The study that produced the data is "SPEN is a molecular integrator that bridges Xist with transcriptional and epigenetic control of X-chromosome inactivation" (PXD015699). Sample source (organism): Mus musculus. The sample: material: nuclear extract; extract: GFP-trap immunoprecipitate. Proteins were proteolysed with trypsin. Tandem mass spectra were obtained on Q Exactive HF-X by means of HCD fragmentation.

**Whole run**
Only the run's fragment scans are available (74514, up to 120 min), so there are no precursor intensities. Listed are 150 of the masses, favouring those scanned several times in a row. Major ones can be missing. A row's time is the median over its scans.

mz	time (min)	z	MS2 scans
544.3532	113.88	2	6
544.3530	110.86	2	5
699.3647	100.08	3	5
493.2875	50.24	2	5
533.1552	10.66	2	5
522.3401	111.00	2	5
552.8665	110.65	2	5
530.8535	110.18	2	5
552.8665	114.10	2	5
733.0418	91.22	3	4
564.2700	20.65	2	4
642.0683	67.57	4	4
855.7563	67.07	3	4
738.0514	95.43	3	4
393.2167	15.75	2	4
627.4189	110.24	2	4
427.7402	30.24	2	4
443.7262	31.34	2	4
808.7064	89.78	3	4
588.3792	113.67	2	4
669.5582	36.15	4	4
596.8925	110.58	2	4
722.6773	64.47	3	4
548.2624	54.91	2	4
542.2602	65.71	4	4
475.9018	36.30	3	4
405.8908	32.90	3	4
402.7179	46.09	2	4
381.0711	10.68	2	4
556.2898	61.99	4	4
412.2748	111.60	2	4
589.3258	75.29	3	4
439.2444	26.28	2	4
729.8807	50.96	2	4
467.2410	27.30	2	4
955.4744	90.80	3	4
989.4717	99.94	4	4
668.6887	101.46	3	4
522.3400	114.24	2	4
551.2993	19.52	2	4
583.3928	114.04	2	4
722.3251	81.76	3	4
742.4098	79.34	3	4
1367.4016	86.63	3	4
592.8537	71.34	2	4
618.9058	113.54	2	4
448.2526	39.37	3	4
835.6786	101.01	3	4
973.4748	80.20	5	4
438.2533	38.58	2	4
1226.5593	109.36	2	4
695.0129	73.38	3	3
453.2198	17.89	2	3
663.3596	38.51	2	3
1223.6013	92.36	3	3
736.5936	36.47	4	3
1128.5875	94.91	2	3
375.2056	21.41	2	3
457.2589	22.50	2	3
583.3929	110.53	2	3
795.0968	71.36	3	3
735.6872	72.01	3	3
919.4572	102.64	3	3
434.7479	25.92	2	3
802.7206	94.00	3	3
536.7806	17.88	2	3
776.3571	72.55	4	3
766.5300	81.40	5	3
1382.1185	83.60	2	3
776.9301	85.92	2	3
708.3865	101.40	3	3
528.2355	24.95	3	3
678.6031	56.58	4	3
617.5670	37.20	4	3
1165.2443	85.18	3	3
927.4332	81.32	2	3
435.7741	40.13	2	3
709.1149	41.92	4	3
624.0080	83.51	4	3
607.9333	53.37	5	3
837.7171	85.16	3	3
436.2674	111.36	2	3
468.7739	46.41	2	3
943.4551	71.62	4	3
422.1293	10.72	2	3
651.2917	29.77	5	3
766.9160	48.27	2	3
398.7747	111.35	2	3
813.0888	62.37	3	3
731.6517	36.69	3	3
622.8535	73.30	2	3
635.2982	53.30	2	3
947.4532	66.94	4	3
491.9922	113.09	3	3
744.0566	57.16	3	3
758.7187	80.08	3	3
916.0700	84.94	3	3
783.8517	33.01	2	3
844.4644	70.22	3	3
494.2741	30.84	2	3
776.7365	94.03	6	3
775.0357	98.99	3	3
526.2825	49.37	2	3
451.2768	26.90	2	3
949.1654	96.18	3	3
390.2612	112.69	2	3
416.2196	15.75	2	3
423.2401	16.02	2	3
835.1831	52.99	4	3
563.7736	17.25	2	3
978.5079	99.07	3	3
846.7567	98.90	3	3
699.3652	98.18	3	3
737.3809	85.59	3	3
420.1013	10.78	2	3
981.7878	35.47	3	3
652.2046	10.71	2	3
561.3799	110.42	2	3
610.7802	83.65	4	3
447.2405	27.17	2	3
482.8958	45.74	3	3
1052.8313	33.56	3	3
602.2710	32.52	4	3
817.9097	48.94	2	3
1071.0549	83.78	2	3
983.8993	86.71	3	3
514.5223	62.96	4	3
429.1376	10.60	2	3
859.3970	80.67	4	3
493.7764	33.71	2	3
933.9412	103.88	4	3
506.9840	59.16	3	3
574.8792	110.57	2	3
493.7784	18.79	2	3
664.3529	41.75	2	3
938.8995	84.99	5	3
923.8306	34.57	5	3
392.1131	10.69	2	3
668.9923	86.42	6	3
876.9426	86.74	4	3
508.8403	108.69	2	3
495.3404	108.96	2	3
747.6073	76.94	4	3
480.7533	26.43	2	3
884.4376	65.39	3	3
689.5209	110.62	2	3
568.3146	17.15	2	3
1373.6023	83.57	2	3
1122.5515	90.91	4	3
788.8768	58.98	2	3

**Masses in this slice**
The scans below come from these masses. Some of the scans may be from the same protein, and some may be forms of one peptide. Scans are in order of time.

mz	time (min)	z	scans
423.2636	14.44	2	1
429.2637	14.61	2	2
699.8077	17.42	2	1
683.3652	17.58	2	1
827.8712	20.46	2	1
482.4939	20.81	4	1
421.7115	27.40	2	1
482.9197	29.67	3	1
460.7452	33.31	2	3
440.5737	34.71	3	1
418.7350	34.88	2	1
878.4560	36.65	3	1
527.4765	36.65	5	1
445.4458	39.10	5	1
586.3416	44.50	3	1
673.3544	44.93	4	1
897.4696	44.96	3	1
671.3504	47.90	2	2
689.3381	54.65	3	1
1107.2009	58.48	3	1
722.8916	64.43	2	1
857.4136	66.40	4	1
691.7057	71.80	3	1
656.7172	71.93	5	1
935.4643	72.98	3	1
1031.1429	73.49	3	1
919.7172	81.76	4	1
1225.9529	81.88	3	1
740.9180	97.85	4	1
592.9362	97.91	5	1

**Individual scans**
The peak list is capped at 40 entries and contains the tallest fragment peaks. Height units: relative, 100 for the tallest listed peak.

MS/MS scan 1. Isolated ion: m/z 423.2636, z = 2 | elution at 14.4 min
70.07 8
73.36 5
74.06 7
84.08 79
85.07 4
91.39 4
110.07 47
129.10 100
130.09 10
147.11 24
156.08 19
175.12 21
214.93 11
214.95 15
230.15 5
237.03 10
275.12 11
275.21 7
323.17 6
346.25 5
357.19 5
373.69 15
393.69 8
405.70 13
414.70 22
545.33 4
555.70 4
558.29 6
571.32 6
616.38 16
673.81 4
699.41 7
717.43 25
Shortlist:
* KTAGAAAKK | 0.99
Source protein: Histone H1.1 (H1-1, P43275)
Fragment matches: y1-H2O at 129.10, immonium K-NH3 at 84.08, y8 at 717.43, y1 at 147.11, y7 at 616.38, y1-NH3 at 130.09, y2 at 275.21, b8 at 699.41, immonium T at 74.06, b7 at 571.32, b2 at 230.15, y3 at 346.25

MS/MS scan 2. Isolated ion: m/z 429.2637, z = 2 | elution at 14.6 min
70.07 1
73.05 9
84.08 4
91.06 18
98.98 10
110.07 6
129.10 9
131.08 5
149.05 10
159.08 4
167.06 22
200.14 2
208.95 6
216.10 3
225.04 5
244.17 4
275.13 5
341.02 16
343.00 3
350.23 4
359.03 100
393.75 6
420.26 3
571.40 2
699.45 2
Shortlist:
* ASGAAKKPK | 0.90
Source protein: Histone H1.1 (H1-1, P43275)
Fragment matches: y1-H2O at 129.10, y8++ at 393.75, a2 at 131.08, b2 at 159.08, y7++ at 350.23, immonium K-NH3 at 84.08, y2 at 244.17, b3 at 216.10, precursor-H2O++ at 420.26, y7 at 699.45, y5 at 571.40, immonium P at 70.07

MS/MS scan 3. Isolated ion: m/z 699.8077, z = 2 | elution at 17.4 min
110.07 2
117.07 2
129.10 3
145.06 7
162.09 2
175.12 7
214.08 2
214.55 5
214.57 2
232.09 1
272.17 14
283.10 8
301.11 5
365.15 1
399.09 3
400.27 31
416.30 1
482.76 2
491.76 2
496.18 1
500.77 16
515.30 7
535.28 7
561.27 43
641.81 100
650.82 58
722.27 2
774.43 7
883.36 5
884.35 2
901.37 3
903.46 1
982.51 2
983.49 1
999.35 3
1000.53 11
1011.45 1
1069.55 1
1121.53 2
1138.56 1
Shortlist:
* SGSS[Phospho]PEMKDKPR | 0.99
Source protein: Serine/arginine repetitive matrix protein 2 (Srrm2, Q8BTI8)
Fragment matches: precursor-H3PO4++ at 650.82, y3 at 400.27, y8++ at 500.77, y2 at 272.17, y8 at 1000.53, y9-H3PO4++ at 535.28, y1 at 175.12, y6 at 774.43, y4 at 515.30, b2 at 145.06, b4-H3PO4 at 301.11, b9 at 999.35, b9-H3PO4 at 901.37, b4 at 399.09, y8-H2O++ at 491.76, a2 at 117.07, y8-H2O at 982.51, b3-H2O at 214.08, b3 at 232.09, y9-H3PO4 at 1069.55, y8-NH3 at 983.49

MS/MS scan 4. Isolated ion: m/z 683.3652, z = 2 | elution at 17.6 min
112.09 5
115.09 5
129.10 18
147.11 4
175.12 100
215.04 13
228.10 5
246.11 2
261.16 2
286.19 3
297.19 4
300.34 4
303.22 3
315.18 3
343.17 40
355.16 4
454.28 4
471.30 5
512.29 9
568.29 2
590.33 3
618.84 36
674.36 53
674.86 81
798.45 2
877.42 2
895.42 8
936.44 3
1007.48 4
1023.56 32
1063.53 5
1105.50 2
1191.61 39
Shortlist:
* EGRPQEPTPAKR | 0.99
Source protein: Serine/arginine repetitive matrix protein 2 (Srrm2, Q8BTI8)
Fragment matches: y1 at 175.12, precursor-NH3++ at 674.86, precursor-H2O++ at 674.36, b3 at 343.17, b11 at 1191.61, y11++ at 618.84, y9 at 1023.56, y9++ at 512.29, b8 at 895.42, immonium R-NH3 at 112.09, b10 at 1063.53, y4 at 471.30, y4-NH3 at 454.28, internal PQE at 355.16, internal PAK at 297.19, a3 at 315.18, y2 at 303.22, y10++ at 590.33, y2-NH3 at 286.19, b5 at 568.29, b8-H2O at 877.42, y7 at 798.45

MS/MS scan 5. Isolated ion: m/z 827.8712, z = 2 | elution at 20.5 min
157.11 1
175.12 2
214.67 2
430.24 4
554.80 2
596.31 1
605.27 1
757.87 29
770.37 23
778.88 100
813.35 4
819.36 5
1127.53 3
Shortlist:
* MTSERERAPS[Phospho]PASR | 0.85
Source protein: Serine/arginine repetitive matrix protein 2 (Srrm2, Q8BTI8)
Fragment matches: precursor-H3PO4++ at 778.88, precursor-NH3++ at 819.36, y4 at 430.24, b10-H3PO4 at 1127.53, y1 at 175.12, y10-H3PO4++ at 554.80, b5 at 605.27, y6-H3PO4 at 596.31, y1-H2O at 157.11

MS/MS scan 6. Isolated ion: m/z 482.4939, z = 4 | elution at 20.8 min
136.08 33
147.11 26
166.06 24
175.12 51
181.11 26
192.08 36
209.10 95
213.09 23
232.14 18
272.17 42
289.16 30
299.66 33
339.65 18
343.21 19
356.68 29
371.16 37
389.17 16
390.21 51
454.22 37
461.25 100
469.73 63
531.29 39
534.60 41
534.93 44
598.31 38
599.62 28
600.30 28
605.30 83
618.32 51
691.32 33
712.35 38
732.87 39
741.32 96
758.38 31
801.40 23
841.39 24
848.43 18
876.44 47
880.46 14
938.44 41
Shortlist:
* IPDHPRSSVPENHAQSR | 0.99
Source protein: Serine/arginine repetitive matrix protein 2 (Srrm2, Q8BTI8)
Fragment matches: y4 at 461.25, internal HA at 209.10, y16+++ at 605.30, y8++ at 469.73, y1 at 175.12, y3 at 390.21, y14+++ isotope at 534.93, y8 at 938.44, y14+++ at 534.60, y13++ at 732.87, y5 at 598.31, y6 at 712.35, y16++++ at 454.22, y5++ at 299.66, y6++ at 356.68, internal HA-CO at 181.11, y7 at 841.39, y14++ at 801.40, internal PD at 213.09

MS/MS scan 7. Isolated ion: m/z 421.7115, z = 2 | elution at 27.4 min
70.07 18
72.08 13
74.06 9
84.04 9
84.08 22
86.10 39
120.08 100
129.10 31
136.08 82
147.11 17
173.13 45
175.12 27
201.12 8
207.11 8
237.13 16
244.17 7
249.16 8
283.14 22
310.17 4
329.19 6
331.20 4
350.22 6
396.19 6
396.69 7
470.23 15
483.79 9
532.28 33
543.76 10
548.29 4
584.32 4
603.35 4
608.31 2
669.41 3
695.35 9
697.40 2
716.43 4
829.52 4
Shortlist: unknown

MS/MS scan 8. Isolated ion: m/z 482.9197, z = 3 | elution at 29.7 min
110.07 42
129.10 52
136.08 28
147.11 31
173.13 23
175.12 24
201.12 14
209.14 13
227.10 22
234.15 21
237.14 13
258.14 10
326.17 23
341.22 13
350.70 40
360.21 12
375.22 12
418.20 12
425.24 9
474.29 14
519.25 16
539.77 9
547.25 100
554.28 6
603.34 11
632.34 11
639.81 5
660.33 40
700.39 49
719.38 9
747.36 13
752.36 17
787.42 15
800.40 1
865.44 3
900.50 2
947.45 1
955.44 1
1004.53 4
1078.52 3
Shortlist:
* RSSSELSPEVVEK | 0.99
Source protein: Serine/arginine repetitive matrix protein 2 (Srrm2, Q8BTI8)
Fragment matches: b5 at 547.25, y1-H2O at 129.10, y6 at 700.39, y6++ at 350.70, b6 at 660.33, y1 at 147.11, internal LS-CO at 173.13, internal PEV at 326.17, internal PE at 227.10, a5 at 519.25, y7 at 787.42, internal LS at 201.12, y4 at 474.29, b7 at 747.36, b4 at 418.20, y3 at 375.22, y5 at 603.34, a6 at 632.34, y2-H2O at 258.14, internal PEVV at 425.24, internal PEVVE at 554.28, y8 at 900.50, b9-H2O at 955.44

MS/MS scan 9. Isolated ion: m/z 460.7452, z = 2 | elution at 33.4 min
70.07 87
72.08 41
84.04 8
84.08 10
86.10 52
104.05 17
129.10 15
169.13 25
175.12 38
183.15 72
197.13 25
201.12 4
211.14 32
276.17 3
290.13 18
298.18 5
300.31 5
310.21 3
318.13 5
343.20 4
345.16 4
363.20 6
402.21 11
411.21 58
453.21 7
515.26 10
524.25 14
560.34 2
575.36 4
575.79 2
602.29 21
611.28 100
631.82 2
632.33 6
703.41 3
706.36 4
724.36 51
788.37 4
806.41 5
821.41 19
Shortlist:
* VPLSAYDR | 0.99
Source protein: Serine/arginine repetitive matrix protein 2 (Srrm2, Q8BTI8)
Fragment matches: y5 at 611.28, immonium P at 70.07, internal PL-CO at 183.15, y7++ at 411.21, immonium L/I at 86.10, y6 at 724.36, immonium V at 72.08, y1 at 175.12, internal PL at 211.14, a2 at 169.13, b2 at 197.13, y7 at 821.41, y4 at 524.25, y7-H2O++ at 402.21, y3 at 453.21, internal PLS at 298.18, y6-H2O at 706.36, internal LS at 201.12, b3 at 310.21

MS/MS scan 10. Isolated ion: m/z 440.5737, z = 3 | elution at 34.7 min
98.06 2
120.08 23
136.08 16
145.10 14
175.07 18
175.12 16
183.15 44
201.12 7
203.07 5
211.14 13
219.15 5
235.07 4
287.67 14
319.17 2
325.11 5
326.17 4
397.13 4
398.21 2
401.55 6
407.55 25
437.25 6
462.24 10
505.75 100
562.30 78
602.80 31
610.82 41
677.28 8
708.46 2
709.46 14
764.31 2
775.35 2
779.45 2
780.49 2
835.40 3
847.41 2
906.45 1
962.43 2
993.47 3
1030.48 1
Shortlist:
* VPLSAYDRVSGR | 0.99
Source protein: Serine/arginine repetitive matrix protein 2 (Srrm2, Q8BTI8)
Fragment matches: y9++ at 505.75, y10++ at 562.30, internal PL-CO at 183.15, y11++ at 610.82, y11+++ at 407.55, immonium Y at 136.08, y1 at 175.12, y5++ at 287.67, internal PL at 211.14, y8++ at 462.24, internal LS at 201.12, y7-NH3 at 835.40, y9-NH3 at 993.47, y3 at 319.17, y8-NH3 at 906.45

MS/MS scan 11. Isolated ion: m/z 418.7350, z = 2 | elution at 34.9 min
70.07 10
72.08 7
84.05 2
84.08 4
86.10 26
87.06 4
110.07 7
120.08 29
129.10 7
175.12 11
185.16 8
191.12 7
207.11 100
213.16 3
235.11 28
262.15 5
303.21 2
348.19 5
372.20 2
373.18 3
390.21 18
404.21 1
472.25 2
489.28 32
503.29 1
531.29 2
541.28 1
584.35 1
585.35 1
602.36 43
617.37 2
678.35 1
Shortlist:
* SFLVQSR | 0.99
Source protein: Serine/arginine repetitive matrix protein 2 (Srrm2, Q8BTI8)
Fragment matches: a2 at 207.11, y5 at 602.36, y4 at 489.28, immonium F at 120.08, b2 at 235.11, immonium L/I at 86.10, y3 at 390.21, y1 at 175.12, internal LV-CO at 185.16, immonium V at 72.08, b3 at 348.19, y2 at 262.15, internal LV at 213.16, y3-NH3 at 373.18, immonium Q-NH3 at 84.05, y4-NH3 at 472.25, y3-H2O at 372.20, y5-H2O at 584.35

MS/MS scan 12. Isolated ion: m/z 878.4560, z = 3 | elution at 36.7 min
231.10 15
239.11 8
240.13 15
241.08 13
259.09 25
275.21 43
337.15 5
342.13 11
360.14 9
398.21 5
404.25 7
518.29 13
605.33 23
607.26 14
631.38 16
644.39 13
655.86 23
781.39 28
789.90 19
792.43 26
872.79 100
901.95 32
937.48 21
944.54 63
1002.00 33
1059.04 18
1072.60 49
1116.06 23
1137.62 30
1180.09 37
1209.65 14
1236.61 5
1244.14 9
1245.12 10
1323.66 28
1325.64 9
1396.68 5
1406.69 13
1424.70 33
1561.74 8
Shortlist:
* EETPGQRPVVTETHQLAELNEKK | 0.99
Source protein: Serine/arginine repetitive matrix protein 2 (Srrm2, Q8BTI8)
Fragment matches: precursor-NH3+++ at 872.79, y8 at 944.54, y9 at 1072.60, y2 at 275.21, b21++ at 1180.09, b18++ at 1002.00, b13 at 1424.70, b16++ at 901.95, y20++ at 1137.62, b12 at 1323.66, b14++ at 781.39, y21+++ at 792.43, b2 at 259.09, y11++ at 655.86, y10++ at 605.33, b17++ at 937.48, y5 at 631.38, a2 at 231.10, y10 at 1209.65, b13-H2O at 1406.69, y4 at 518.29, b2-H2O at 241.08, b3-H2O at 342.13, b3 at 360.14, b22++ at 1244.14, b14 at 1561.74, internal TH at 239.11, y3 at 404.25

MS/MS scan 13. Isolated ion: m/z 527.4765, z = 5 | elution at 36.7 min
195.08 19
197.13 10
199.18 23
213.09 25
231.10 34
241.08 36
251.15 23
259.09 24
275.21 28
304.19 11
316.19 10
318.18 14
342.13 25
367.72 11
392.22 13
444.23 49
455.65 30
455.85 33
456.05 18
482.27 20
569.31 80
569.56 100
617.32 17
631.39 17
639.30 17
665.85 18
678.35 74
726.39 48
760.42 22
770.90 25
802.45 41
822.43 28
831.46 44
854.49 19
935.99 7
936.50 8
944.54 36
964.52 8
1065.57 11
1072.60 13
Same neutral mass as scan 12, at another charge and at about the same time. Recurring here: scan 12's b2, y2, y8 and y9.
Shortlist:
* EETPGQRPVVTETHQLAELNEKK | 0.90
Source protein: Serine/arginine repetitive matrix protein 2 (Srrm2, Q8BTI8)
Fragment matches: y19+++ at 726.39, y7 at 831.46, b2-H2O at 241.08, y8 at 944.54, a2 at 231.10, y20^5 isotope at 455.85, y20^5 at 455.65, y2 at 275.21, b3-H2O at 342.13, y13++ at 770.90, b2 at 259.09, y6 at 760.42, y20^5 2nd isotope at 456.05, y9 at 1072.60, y5++ at 316.19

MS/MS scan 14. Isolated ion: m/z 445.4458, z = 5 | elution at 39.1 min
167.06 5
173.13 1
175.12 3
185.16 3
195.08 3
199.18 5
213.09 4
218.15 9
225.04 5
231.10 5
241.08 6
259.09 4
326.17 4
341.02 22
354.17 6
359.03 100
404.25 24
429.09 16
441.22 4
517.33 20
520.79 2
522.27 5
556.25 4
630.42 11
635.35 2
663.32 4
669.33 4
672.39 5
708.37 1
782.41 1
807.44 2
Shortlist:
* HLEAALVKRPNPDILDHER | 0.90
Source protein: Serine/arginine repetitive matrix protein 2 (Srrm2, Q8BTI8)
Fragment matches: b5 at 522.27, y4 at 556.25, y3 at 441.22, y5 at 669.33, y1 at 175.12, b6 at 635.35, y6 at 782.41

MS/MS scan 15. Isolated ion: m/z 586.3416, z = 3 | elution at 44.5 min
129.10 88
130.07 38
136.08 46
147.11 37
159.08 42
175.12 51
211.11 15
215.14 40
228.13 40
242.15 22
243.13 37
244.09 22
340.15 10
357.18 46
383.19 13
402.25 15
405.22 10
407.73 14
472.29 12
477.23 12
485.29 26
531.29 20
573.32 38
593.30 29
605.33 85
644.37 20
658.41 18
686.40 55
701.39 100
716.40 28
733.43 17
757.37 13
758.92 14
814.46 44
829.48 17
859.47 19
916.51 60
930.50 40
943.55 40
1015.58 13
Shortlist:
* TFRPAIQPLKPPTYK | 0.99
Source protein: Small ribosomal subunit protein mS22 (Mrps22, Q9CXW2)
Fragment matches: y1-H2O at 129.10, y5 at 605.33, b6 at 686.40, immonium Y at 136.08, b7 at 814.46, y8 at 943.55, b5 at 573.32, b4-NH3++ at 243.13, y1 at 147.11, y6-NH3 at 716.40, a6 at 658.41, y6 at 733.43, y7-NH3 at 829.48, b7++ at 407.73, y8++ at 472.29, b3 at 405.22
Likely also present: LEASQLEGVAR, 2+, precursor 586.82. Ions: y1 at 175.12, y4 at 402.25, y5 at 531.29, y6 at 644.37, y8 at 859.47, y9 at 930.50

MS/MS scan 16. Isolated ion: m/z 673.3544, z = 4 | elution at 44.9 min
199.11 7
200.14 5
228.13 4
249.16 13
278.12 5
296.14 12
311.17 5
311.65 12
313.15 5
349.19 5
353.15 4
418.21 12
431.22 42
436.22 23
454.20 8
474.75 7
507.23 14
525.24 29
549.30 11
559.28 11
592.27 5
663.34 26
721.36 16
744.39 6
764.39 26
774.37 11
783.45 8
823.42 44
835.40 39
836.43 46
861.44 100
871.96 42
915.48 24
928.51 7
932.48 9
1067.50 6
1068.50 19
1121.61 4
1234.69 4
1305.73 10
Shortlist:
* SAHGTAPVNIAGSRTPAGLAPTNLSSSR | 0.99
Source protein: Serine/arginine repetitive matrix protein 2 (Srrm2, Q8BTI8)
Fragment matches: y8 at 861.44, b18++ at 823.42, y8++ at 431.22, y18++ at 871.96, b9 at 835.40, b6 at 525.24, y6 at 663.34, y7 at 764.39, b20++ at 915.48, y4 at 436.22, b8 at 721.36, b6-H2O at 507.23, b3 at 296.14, b9++ at 418.21, b7++ at 311.65, y5 at 549.30, y9 at 932.48, b5 at 454.20, y19++ at 928.51, b10++ at 474.75, internal TP at 199.11, internal PTN at 313.15, b3-H2O at 278.12, internal PVN at 311.17, y3 at 349.19, internal NI-CO at 200.14, internal NI at 228.13, b4 at 353.15

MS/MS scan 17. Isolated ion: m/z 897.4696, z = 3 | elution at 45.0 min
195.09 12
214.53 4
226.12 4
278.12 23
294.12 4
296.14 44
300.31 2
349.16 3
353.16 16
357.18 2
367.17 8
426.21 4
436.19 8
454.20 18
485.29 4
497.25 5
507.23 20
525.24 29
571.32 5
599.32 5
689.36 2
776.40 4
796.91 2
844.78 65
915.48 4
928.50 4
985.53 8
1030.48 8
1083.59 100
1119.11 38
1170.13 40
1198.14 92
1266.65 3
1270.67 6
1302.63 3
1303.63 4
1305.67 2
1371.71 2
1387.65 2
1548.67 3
The same neutral mass as scan 16, in a different charge state and at about the same time. Recurring here: that scan's b3, b4, b5, b6, b20++ and y19++.
Shortlist:
* SAHGTAPVNIAGSRTPAGLAPTNLSSSR | 0.90
Source protein: Serine/arginine repetitive matrix protein 2 (Srrm2, Q8BTI8)
Fragment matches: y22++ at 1083.59, y25++ at 1198.14, y26+++ at 844.78, b3 at 296.14, y23++ at 1119.11, b6 at 525.24, b3-H2O at 278.12, b6-H2O at 507.23, b5 at 454.20, b4 at 353.16, internal HG at 195.09, b5-H2O at 436.19, y20++ at 985.53, internal AHGT at 367.17, y13 at 1270.67, a6 at 497.25, b20++ at 915.48, y19++ at 928.50, internal PAG at 226.12, y26++ at 1266.65, y14 at 1371.71

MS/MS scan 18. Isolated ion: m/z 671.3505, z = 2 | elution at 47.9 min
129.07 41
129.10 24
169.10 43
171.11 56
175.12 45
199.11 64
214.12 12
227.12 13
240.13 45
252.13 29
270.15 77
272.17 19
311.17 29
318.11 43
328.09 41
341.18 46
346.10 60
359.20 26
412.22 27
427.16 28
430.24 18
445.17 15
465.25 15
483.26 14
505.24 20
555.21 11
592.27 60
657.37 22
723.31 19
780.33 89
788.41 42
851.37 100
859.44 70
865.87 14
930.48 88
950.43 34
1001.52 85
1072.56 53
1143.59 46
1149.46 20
Shortlist:
* TPAAAAAMNLASPR | 0.99
Source protein: Serine/arginine repetitive matrix protein 2 (Srrm2, Q8BTI8)
Fragment matches: y9 at 930.48, y10 at 1001.52, b3 at 270.15, y8 at 859.44, b2 at 199.11, a2 at 171.11, y11 at 1072.56, b4 at 341.18, y12 at 1143.59, y1 at 175.12, internal PAA at 240.13, internal PA at 169.10, y7 at 788.41, internal PAAA at 311.17, b3-H2O at 252.13, b5 at 412.22, y3 at 359.20, y6 at 657.37, y2 at 272.17, y4 at 430.24, b6-H2O at 465.25, b6 at 483.26, internal AAA at 214.12

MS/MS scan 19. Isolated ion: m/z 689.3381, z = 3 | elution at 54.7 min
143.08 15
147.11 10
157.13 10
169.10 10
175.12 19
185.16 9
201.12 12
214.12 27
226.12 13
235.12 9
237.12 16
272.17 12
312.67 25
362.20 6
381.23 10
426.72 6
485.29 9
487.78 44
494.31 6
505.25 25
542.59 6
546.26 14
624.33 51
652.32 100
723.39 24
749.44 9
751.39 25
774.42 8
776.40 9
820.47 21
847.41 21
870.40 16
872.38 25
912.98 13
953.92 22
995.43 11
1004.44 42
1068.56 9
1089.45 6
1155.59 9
Shortlist:
* AAALGGPEDESGAAEAHFLPR | 0.90
Source protein: Male-specific lethal 1 homolog (Msl1, Q6PDM1)
Fragment matches: b3 at 214.12, y6-NH3 at 723.39, y1 at 175.12, y17++ at 870.40, b2 at 143.08, y2 at 272.17, y11 at 1155.59, y10 at 1068.56, y6-NH3++ at 362.20, y7-NH3++ at 426.72

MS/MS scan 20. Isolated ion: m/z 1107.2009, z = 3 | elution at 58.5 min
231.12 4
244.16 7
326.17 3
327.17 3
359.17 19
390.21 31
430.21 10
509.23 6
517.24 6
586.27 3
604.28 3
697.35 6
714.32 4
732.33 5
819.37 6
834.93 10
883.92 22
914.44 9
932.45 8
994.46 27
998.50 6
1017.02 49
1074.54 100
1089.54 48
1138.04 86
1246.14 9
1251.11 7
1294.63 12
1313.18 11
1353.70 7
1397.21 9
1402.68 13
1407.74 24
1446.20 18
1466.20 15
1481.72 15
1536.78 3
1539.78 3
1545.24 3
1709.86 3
Shortlist:
* MVQASSQSLLPPAQDRPRS[Phospho]PVPSAFSDQSR | 0.80
Source protein: Serine/arginine repetitive matrix protein 2 (Srrm2, Q8BTI8), if the peptide is right
Fragment matches: precursor-H3PO4+++ at 1074.54, y20++ at 1138.04, y3 at 390.21, y9 at 994.46, y15++ at 883.92, b3 at 359.17, y23++ at 1294.63, y15-H3PO4++ at 834.93, b4 at 430.21, b9-H2O at 914.44, b9 at 932.45, y22++ at 1251.11, internal PPAQD at 509.23, b8 at 819.37, b5 at 517.24, b7 at 732.33, b2 at 231.12, b7-H2O at 714.32, b16 at 1709.86, b6-H2O at 586.27, b6 at 604.28, y28++ at 1545.24

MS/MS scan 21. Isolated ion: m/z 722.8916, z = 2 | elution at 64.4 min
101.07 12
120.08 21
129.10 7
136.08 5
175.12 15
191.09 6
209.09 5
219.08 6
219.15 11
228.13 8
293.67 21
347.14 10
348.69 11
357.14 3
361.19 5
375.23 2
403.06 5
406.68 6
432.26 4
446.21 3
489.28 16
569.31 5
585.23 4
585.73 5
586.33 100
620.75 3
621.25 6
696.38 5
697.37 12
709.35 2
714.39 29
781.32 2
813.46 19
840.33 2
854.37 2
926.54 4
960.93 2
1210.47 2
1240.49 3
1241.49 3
Shortlist:
* SLERDIIEGGSLR | 0.90
Source protein: Protein Smaug homolog 1 (Samd4a, Q8CBY1)
Fragment matches: y5 at 489.28, y1 at 175.12, y4 at 432.26, y3 at 375.23

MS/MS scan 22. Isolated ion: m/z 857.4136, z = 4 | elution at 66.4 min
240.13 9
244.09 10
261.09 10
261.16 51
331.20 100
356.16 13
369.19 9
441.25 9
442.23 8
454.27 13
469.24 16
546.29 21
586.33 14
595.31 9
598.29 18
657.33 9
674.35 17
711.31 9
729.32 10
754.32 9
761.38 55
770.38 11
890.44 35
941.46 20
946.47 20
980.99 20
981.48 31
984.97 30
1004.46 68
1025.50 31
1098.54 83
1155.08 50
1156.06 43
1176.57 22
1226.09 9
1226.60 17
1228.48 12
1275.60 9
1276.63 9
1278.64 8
Shortlist:
* EMPGSNIESSPEVEERPAVLSALDQSQSQPSK | 0.90
Source protein: Serine/arginine repetitive matrix protein 2 (Srrm2, Q8BTI8)
Fragment matches: y3 at 331.20, y9 at 1004.46, y7 at 761.38, y5 at 546.29, y6 at 674.35, internal PGSNI at 469.24, internal PGSN at 356.16, b2 at 261.09, b7 at 729.32, y24-NH3++ at 1276.63, y6-NH3 at 657.33, b7-H2O at 711.31, y12 at 1275.60, y4-H2O at 441.25, y4-NH3 at 442.23

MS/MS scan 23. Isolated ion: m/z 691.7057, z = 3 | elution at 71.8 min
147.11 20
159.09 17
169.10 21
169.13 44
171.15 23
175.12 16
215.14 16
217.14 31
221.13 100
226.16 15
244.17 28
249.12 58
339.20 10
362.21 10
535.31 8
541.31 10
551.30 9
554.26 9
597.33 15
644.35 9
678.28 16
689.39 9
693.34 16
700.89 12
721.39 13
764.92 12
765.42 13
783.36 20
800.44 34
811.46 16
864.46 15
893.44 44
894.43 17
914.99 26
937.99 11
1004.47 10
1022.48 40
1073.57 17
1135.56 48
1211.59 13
Shortlist:
* LMTQAQLEEATRLAVEAAK | 0.90
Source protein: Small ribosomal subunit protein mS22 (Mrps22, Q9CXW2)
Fragment matches: y15++ at 800.44, a2 at 217.14, y17++ at 914.99, y1 at 147.11, y16++ at 864.46, y14++ isotope at 765.42, y14++ at 764.92, y13++ at 700.89, y12++ at 644.35

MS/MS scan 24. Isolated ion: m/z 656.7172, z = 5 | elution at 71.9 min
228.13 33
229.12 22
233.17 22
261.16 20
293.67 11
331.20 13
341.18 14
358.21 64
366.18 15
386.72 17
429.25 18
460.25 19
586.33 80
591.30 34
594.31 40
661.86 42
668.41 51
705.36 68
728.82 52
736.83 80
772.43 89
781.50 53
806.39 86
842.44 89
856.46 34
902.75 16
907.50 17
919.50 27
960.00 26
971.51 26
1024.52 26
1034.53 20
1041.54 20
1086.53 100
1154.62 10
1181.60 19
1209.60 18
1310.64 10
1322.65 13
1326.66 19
Shortlist: unidentified

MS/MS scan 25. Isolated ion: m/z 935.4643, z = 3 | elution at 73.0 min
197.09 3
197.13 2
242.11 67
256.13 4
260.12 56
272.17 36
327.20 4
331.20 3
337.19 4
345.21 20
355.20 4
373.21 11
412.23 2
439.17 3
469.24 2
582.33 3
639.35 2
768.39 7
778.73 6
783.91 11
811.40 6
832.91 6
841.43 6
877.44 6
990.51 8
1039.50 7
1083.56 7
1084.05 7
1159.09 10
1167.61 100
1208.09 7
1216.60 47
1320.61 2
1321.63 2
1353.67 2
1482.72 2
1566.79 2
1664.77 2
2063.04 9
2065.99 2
Shortlist:
* TSAIPASVNLADSRTPAAAAAMNLAS[Phospho]PR | 0.90
Source protein: Serine/arginine repetitive matrix protein 2 (Srrm2, Q8BTI8)
Fragment matches: y24-H3PO4++ at 1167.61, b3-H2O at 242.11, b3 at 260.12, y24++ at 1216.60, y2 at 272.17, a4 at 345.21, b4 at 373.21, y16-H3PO4++ at 783.91, y20-H3PO4++ at 990.51, y24-NH3++ at 1208.09, y20++ at 1039.50, y22-H3PO4++ at 1083.56, b9 at 841.43, y16++ at 832.91, b4-H2O at 355.20, internal PAS at 256.13, internal VNL at 327.20, internal PASVNL at 582.33, y3 at 439.17, y4-H3PO4 at 412.23, y16 at 1664.77, y6-H3PO4 at 639.35, y13 at 1320.61, internal PASVN at 469.24, y16-H3PO4 at 1566.79

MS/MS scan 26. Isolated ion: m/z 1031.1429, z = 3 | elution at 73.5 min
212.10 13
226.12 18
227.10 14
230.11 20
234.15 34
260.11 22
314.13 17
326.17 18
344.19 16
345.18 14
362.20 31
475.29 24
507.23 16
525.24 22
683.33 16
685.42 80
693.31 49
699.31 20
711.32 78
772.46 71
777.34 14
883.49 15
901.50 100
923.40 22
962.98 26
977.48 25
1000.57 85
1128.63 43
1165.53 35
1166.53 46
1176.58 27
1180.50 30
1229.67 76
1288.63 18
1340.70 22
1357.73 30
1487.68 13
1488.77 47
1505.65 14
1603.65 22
Shortlist:
* GHTQTWPDTSS[Phospho]PEVMQTQVESPLLQSK | 0.70
* GHTQTWPDTS[Phospho]SPEVMQTQVESPLLQSK | 0.20
* GHTQTWPDT[Phospho]SSPEVMQTQVESPLLQSK | 0.05
Source protein: Serine/arginine repetitive matrix protein 2 (Srrm2, Q8BTI8)
Fragment matches, assuming the first: y8 at 901.50, y9 at 1000.57, y6 at 685.42, b6 at 711.32, y11 at 1229.67, y7 at 772.46, b6-H2O at 693.31, y13 at 1488.77, y10 at 1128.63, y2 at 234.15, y3 at 362.20, y12 at 1357.73, b11-H3PO4 at 1180.50, y4 at 475.29, y12-NH3 at 1340.70, b8 at 923.40, b14 at 1603.65, b5 at 525.24, internal MQ at 260.11, internal TQ at 230.11, internal PEV at 326.17, internal PDT at 314.13, a6 at 683.33, b5-H2O at 507.23, y3-H2O at 344.19, y8-H2O at 883.49, internal PE at 227.10, y3-NH3 at 345.18, internal TQ-H2O at 212.10

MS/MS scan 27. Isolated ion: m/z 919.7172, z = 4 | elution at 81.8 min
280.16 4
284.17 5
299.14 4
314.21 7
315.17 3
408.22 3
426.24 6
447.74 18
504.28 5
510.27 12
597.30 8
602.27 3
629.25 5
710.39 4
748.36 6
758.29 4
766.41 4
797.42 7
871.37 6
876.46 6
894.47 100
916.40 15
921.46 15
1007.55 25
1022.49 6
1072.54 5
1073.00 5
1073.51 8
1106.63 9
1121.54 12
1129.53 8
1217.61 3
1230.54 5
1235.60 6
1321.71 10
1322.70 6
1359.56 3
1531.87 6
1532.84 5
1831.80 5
Shortlist:
* SLLPNSSQDELMEVEKSEQPLSQVLPSLSPEHK | 0.90
Source protein: Serine/arginine repetitive matrix protein 2 (Srrm2, Q8BTI8)
Fragment matches: y8 at 894.47, y9 at 1007.55, y8++ at 447.74, y4 at 510.27, b20++ at 1121.54, y12 at 1321.71, y10 at 1106.63, b19++ isotope at 1073.51, y5 at 597.30, b3 at 314.21, y7 at 797.42, internal QPLS at 426.24, y8-H2O at 876.46, b19++ at 1073.00, y9++ at 504.28, internal PNSSQD at 629.25, y2 at 284.17, internal PNS at 299.14, y6 at 710.39, internal SQV at 315.17

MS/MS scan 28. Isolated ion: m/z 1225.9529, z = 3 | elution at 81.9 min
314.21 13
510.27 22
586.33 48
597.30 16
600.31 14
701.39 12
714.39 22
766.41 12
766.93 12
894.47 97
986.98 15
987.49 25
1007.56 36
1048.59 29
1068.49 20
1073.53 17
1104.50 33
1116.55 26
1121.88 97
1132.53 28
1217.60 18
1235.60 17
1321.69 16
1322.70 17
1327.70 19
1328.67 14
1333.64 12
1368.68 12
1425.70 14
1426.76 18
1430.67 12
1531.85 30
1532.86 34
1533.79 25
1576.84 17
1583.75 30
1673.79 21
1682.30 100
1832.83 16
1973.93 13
The same neutral mass as scan 27, at another charge and at about the same time. The peaks in common include that scan's b3, y4, y5, y8, y9 and y12.
Shortlist:
* SLLPNSSQDELMEVEKSEQPLSQVLPSLSPEHK | 0.60
Source protein: Serine/arginine repetitive matrix protein 2 (Srrm2, Q8BTI8), if the peptide is right
Fragment matches: y8 at 894.47, y9 at 1007.56, y14 isotope at 1532.86, y14 at 1531.85, y4 at 510.27, y12 isotope at 1322.70, y12 at 1321.69, y5 at 597.30, b3 at 314.21

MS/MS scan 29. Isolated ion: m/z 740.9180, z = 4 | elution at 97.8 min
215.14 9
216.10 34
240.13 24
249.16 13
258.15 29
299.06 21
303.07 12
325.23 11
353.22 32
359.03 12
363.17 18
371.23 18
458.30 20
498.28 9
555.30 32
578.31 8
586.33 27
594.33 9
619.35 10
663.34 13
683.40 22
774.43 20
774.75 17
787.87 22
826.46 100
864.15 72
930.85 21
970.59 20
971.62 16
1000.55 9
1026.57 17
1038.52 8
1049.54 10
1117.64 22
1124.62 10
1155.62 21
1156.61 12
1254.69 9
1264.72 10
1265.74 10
Shortlist:
* GLSIIGVQQIDRVVEVVEETIKGHSVR | 0.90
Source protein: Threonylcarbamoyladenosine tRNA methylthiotransferase (Cdkal1, Q91WE6)
Fragment matches: y22+++ at 826.46, y23+++ at 864.15, b4-H2O at 353.22, y5 at 555.30, b3 at 258.15, b3-H2O at 240.13, y6 at 683.40, y10 at 1155.62, y25+++ at 930.85, y20+++ at 774.43, b4 at 371.23, y9 at 1026.57, b11 at 1124.62, internal TI at 215.14, y4 at 498.28, y11 at 1254.69, y10++ at 578.31

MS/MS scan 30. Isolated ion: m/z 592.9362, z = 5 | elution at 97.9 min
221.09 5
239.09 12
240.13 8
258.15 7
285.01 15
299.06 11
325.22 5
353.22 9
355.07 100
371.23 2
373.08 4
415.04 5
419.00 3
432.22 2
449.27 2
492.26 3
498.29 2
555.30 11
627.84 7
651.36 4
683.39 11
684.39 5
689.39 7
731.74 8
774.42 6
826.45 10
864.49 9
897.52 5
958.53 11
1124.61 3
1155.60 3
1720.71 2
The same neutral mass as scan 29, at another charge and at about the same time. Shared peaks include scan 29's b4, b11, y4, y5, y6, y10, y20+++ and y22+++.
Shortlist:
* GLSIIGVQQIDRVVEVVEETIKGHSVR | 0.99
Source protein: Threonylcarbamoyladenosine tRNA methylthiotransferase (Cdkal1, Q91WE6)
Fragment matches: y6 at 683.39, y5 at 555.30, y22+++ at 826.45, b4-H2O at 353.22, b3-H2O at 240.13, y19+++ at 731.74, y11++ at 627.84, b3 at 258.15, y20+++ at 774.42, y8 at 897.52, y17+++ at 651.36, y10 at 1155.60, b11 at 1124.61, y8++ at 449.27, y4 at 498.29, b4 at 371.23

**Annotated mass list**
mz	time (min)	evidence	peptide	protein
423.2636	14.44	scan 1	KTAGAAAKK	H1-1
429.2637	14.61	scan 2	ASGAAKKPK	H1-1
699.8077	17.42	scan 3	SGSS[Phospho]PEMKDKPR	Srrm2
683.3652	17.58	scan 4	EGRPQEPTPAKR	Srrm2
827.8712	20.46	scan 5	MTSERERAPS[Phospho]PASR	Srrm2
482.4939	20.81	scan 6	IPDHPRSSVPENHAQSR	Srrm2
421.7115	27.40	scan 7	not assigned	-
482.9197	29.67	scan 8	RSSSELSPEVVEK	Srrm2
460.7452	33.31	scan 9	VPLSAYDR	Srrm2
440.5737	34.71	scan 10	VPLSAYDRVSGR	Srrm2
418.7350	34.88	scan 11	SFLVQSR	Srrm2
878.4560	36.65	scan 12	EETPGQRPVVTETHQLAELNEKK	Srrm2
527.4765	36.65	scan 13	EETPGQRPVVTETHQLAELNEKK	Srrm2
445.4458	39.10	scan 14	HLEAALVKRPNPDILDHER	Srrm2
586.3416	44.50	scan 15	TFRPAIQPLKPPTYK	Mrps22
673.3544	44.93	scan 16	SAHGTAPVNIAGSRTPAGLAPTNLSSSR	Srrm2
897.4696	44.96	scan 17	SAHGTAPVNIAGSRTPAGLAPTNLSSSR	Srrm2
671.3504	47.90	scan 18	TPAAAAAMNLASPR	Srrm2
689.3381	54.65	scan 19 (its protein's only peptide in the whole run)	AAALGGPEDESGAAEAHFLPR	Msl1 (rests on one peptide)
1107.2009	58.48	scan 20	MVQASSQSLLPPAQDRPRS[Phospho]PVPSAFSDQSR (uncertain)	Srrm2, if the peptide is right
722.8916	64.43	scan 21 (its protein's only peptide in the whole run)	SLERDIIEGGSLR	Samd4a (rests on one peptide)
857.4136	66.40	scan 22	EMPGSNIESSPEVEERPAVLSALDQSQSQPSK	Srrm2
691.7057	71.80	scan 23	LMTQAQLEEATRLAVEAAK	Mrps22
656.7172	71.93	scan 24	not assigned	-
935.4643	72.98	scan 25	TSAIPASVNLADSRTPAAAAAMNLAS[Phospho]PR	Srrm2
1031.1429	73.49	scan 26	GHTQTWPDTSS[Phospho]PEVMQTQVESPLLQSK (site uncertain)	Srrm2
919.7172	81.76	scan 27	SLLPNSSQDELMEVEKSEQPLSQVLPSLSPEHK	Srrm2
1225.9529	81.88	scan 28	SLLPNSSQDELMEVEKSEQPLSQVLPSLSPEHK (uncertain)	Srrm2, if the peptide is right
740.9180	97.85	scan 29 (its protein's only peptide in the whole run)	GLSIIGVQQIDRVVEVVEETIKGHSVR	Cdkal1 (rests on one peptide)
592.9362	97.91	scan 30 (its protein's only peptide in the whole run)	GLSIIGVQQIDRVVEVVEETIKGHSVR	Cdkal1 (rests on one peptide)

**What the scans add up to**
- Scans 1 and 2: 2 peptides of Histone H1.1 (H1-1, P43275). These scans cover residues 128-145 of its 213 residues.
- Scans 3, 4, 5, 6, 8, 9, 10, 11, 12, 13, 14, 16, 17, 18, 22, 25, 26 and 27: 16 peptides of Serine/arginine repetitive matrix protein 2 (Srrm2, Q8BTI8). These scans cover residues 44-62, 109-131, 1028-1054, 1117-1123, 1188-1252, 1337-1349, 1554-1565, 2116-2132, 2199-2226, 2296-2323, 2338-2349, 2372-2385 and 2546-2557 of its 2703 residues. Scans 20 and 28 may belong here too.
- Scans 15 and 23: 2 peptides of Small ribosomal subunit protein mS22 (Mrps22, Q9CXW2). These scans cover residues 89-122 of its 359 residues.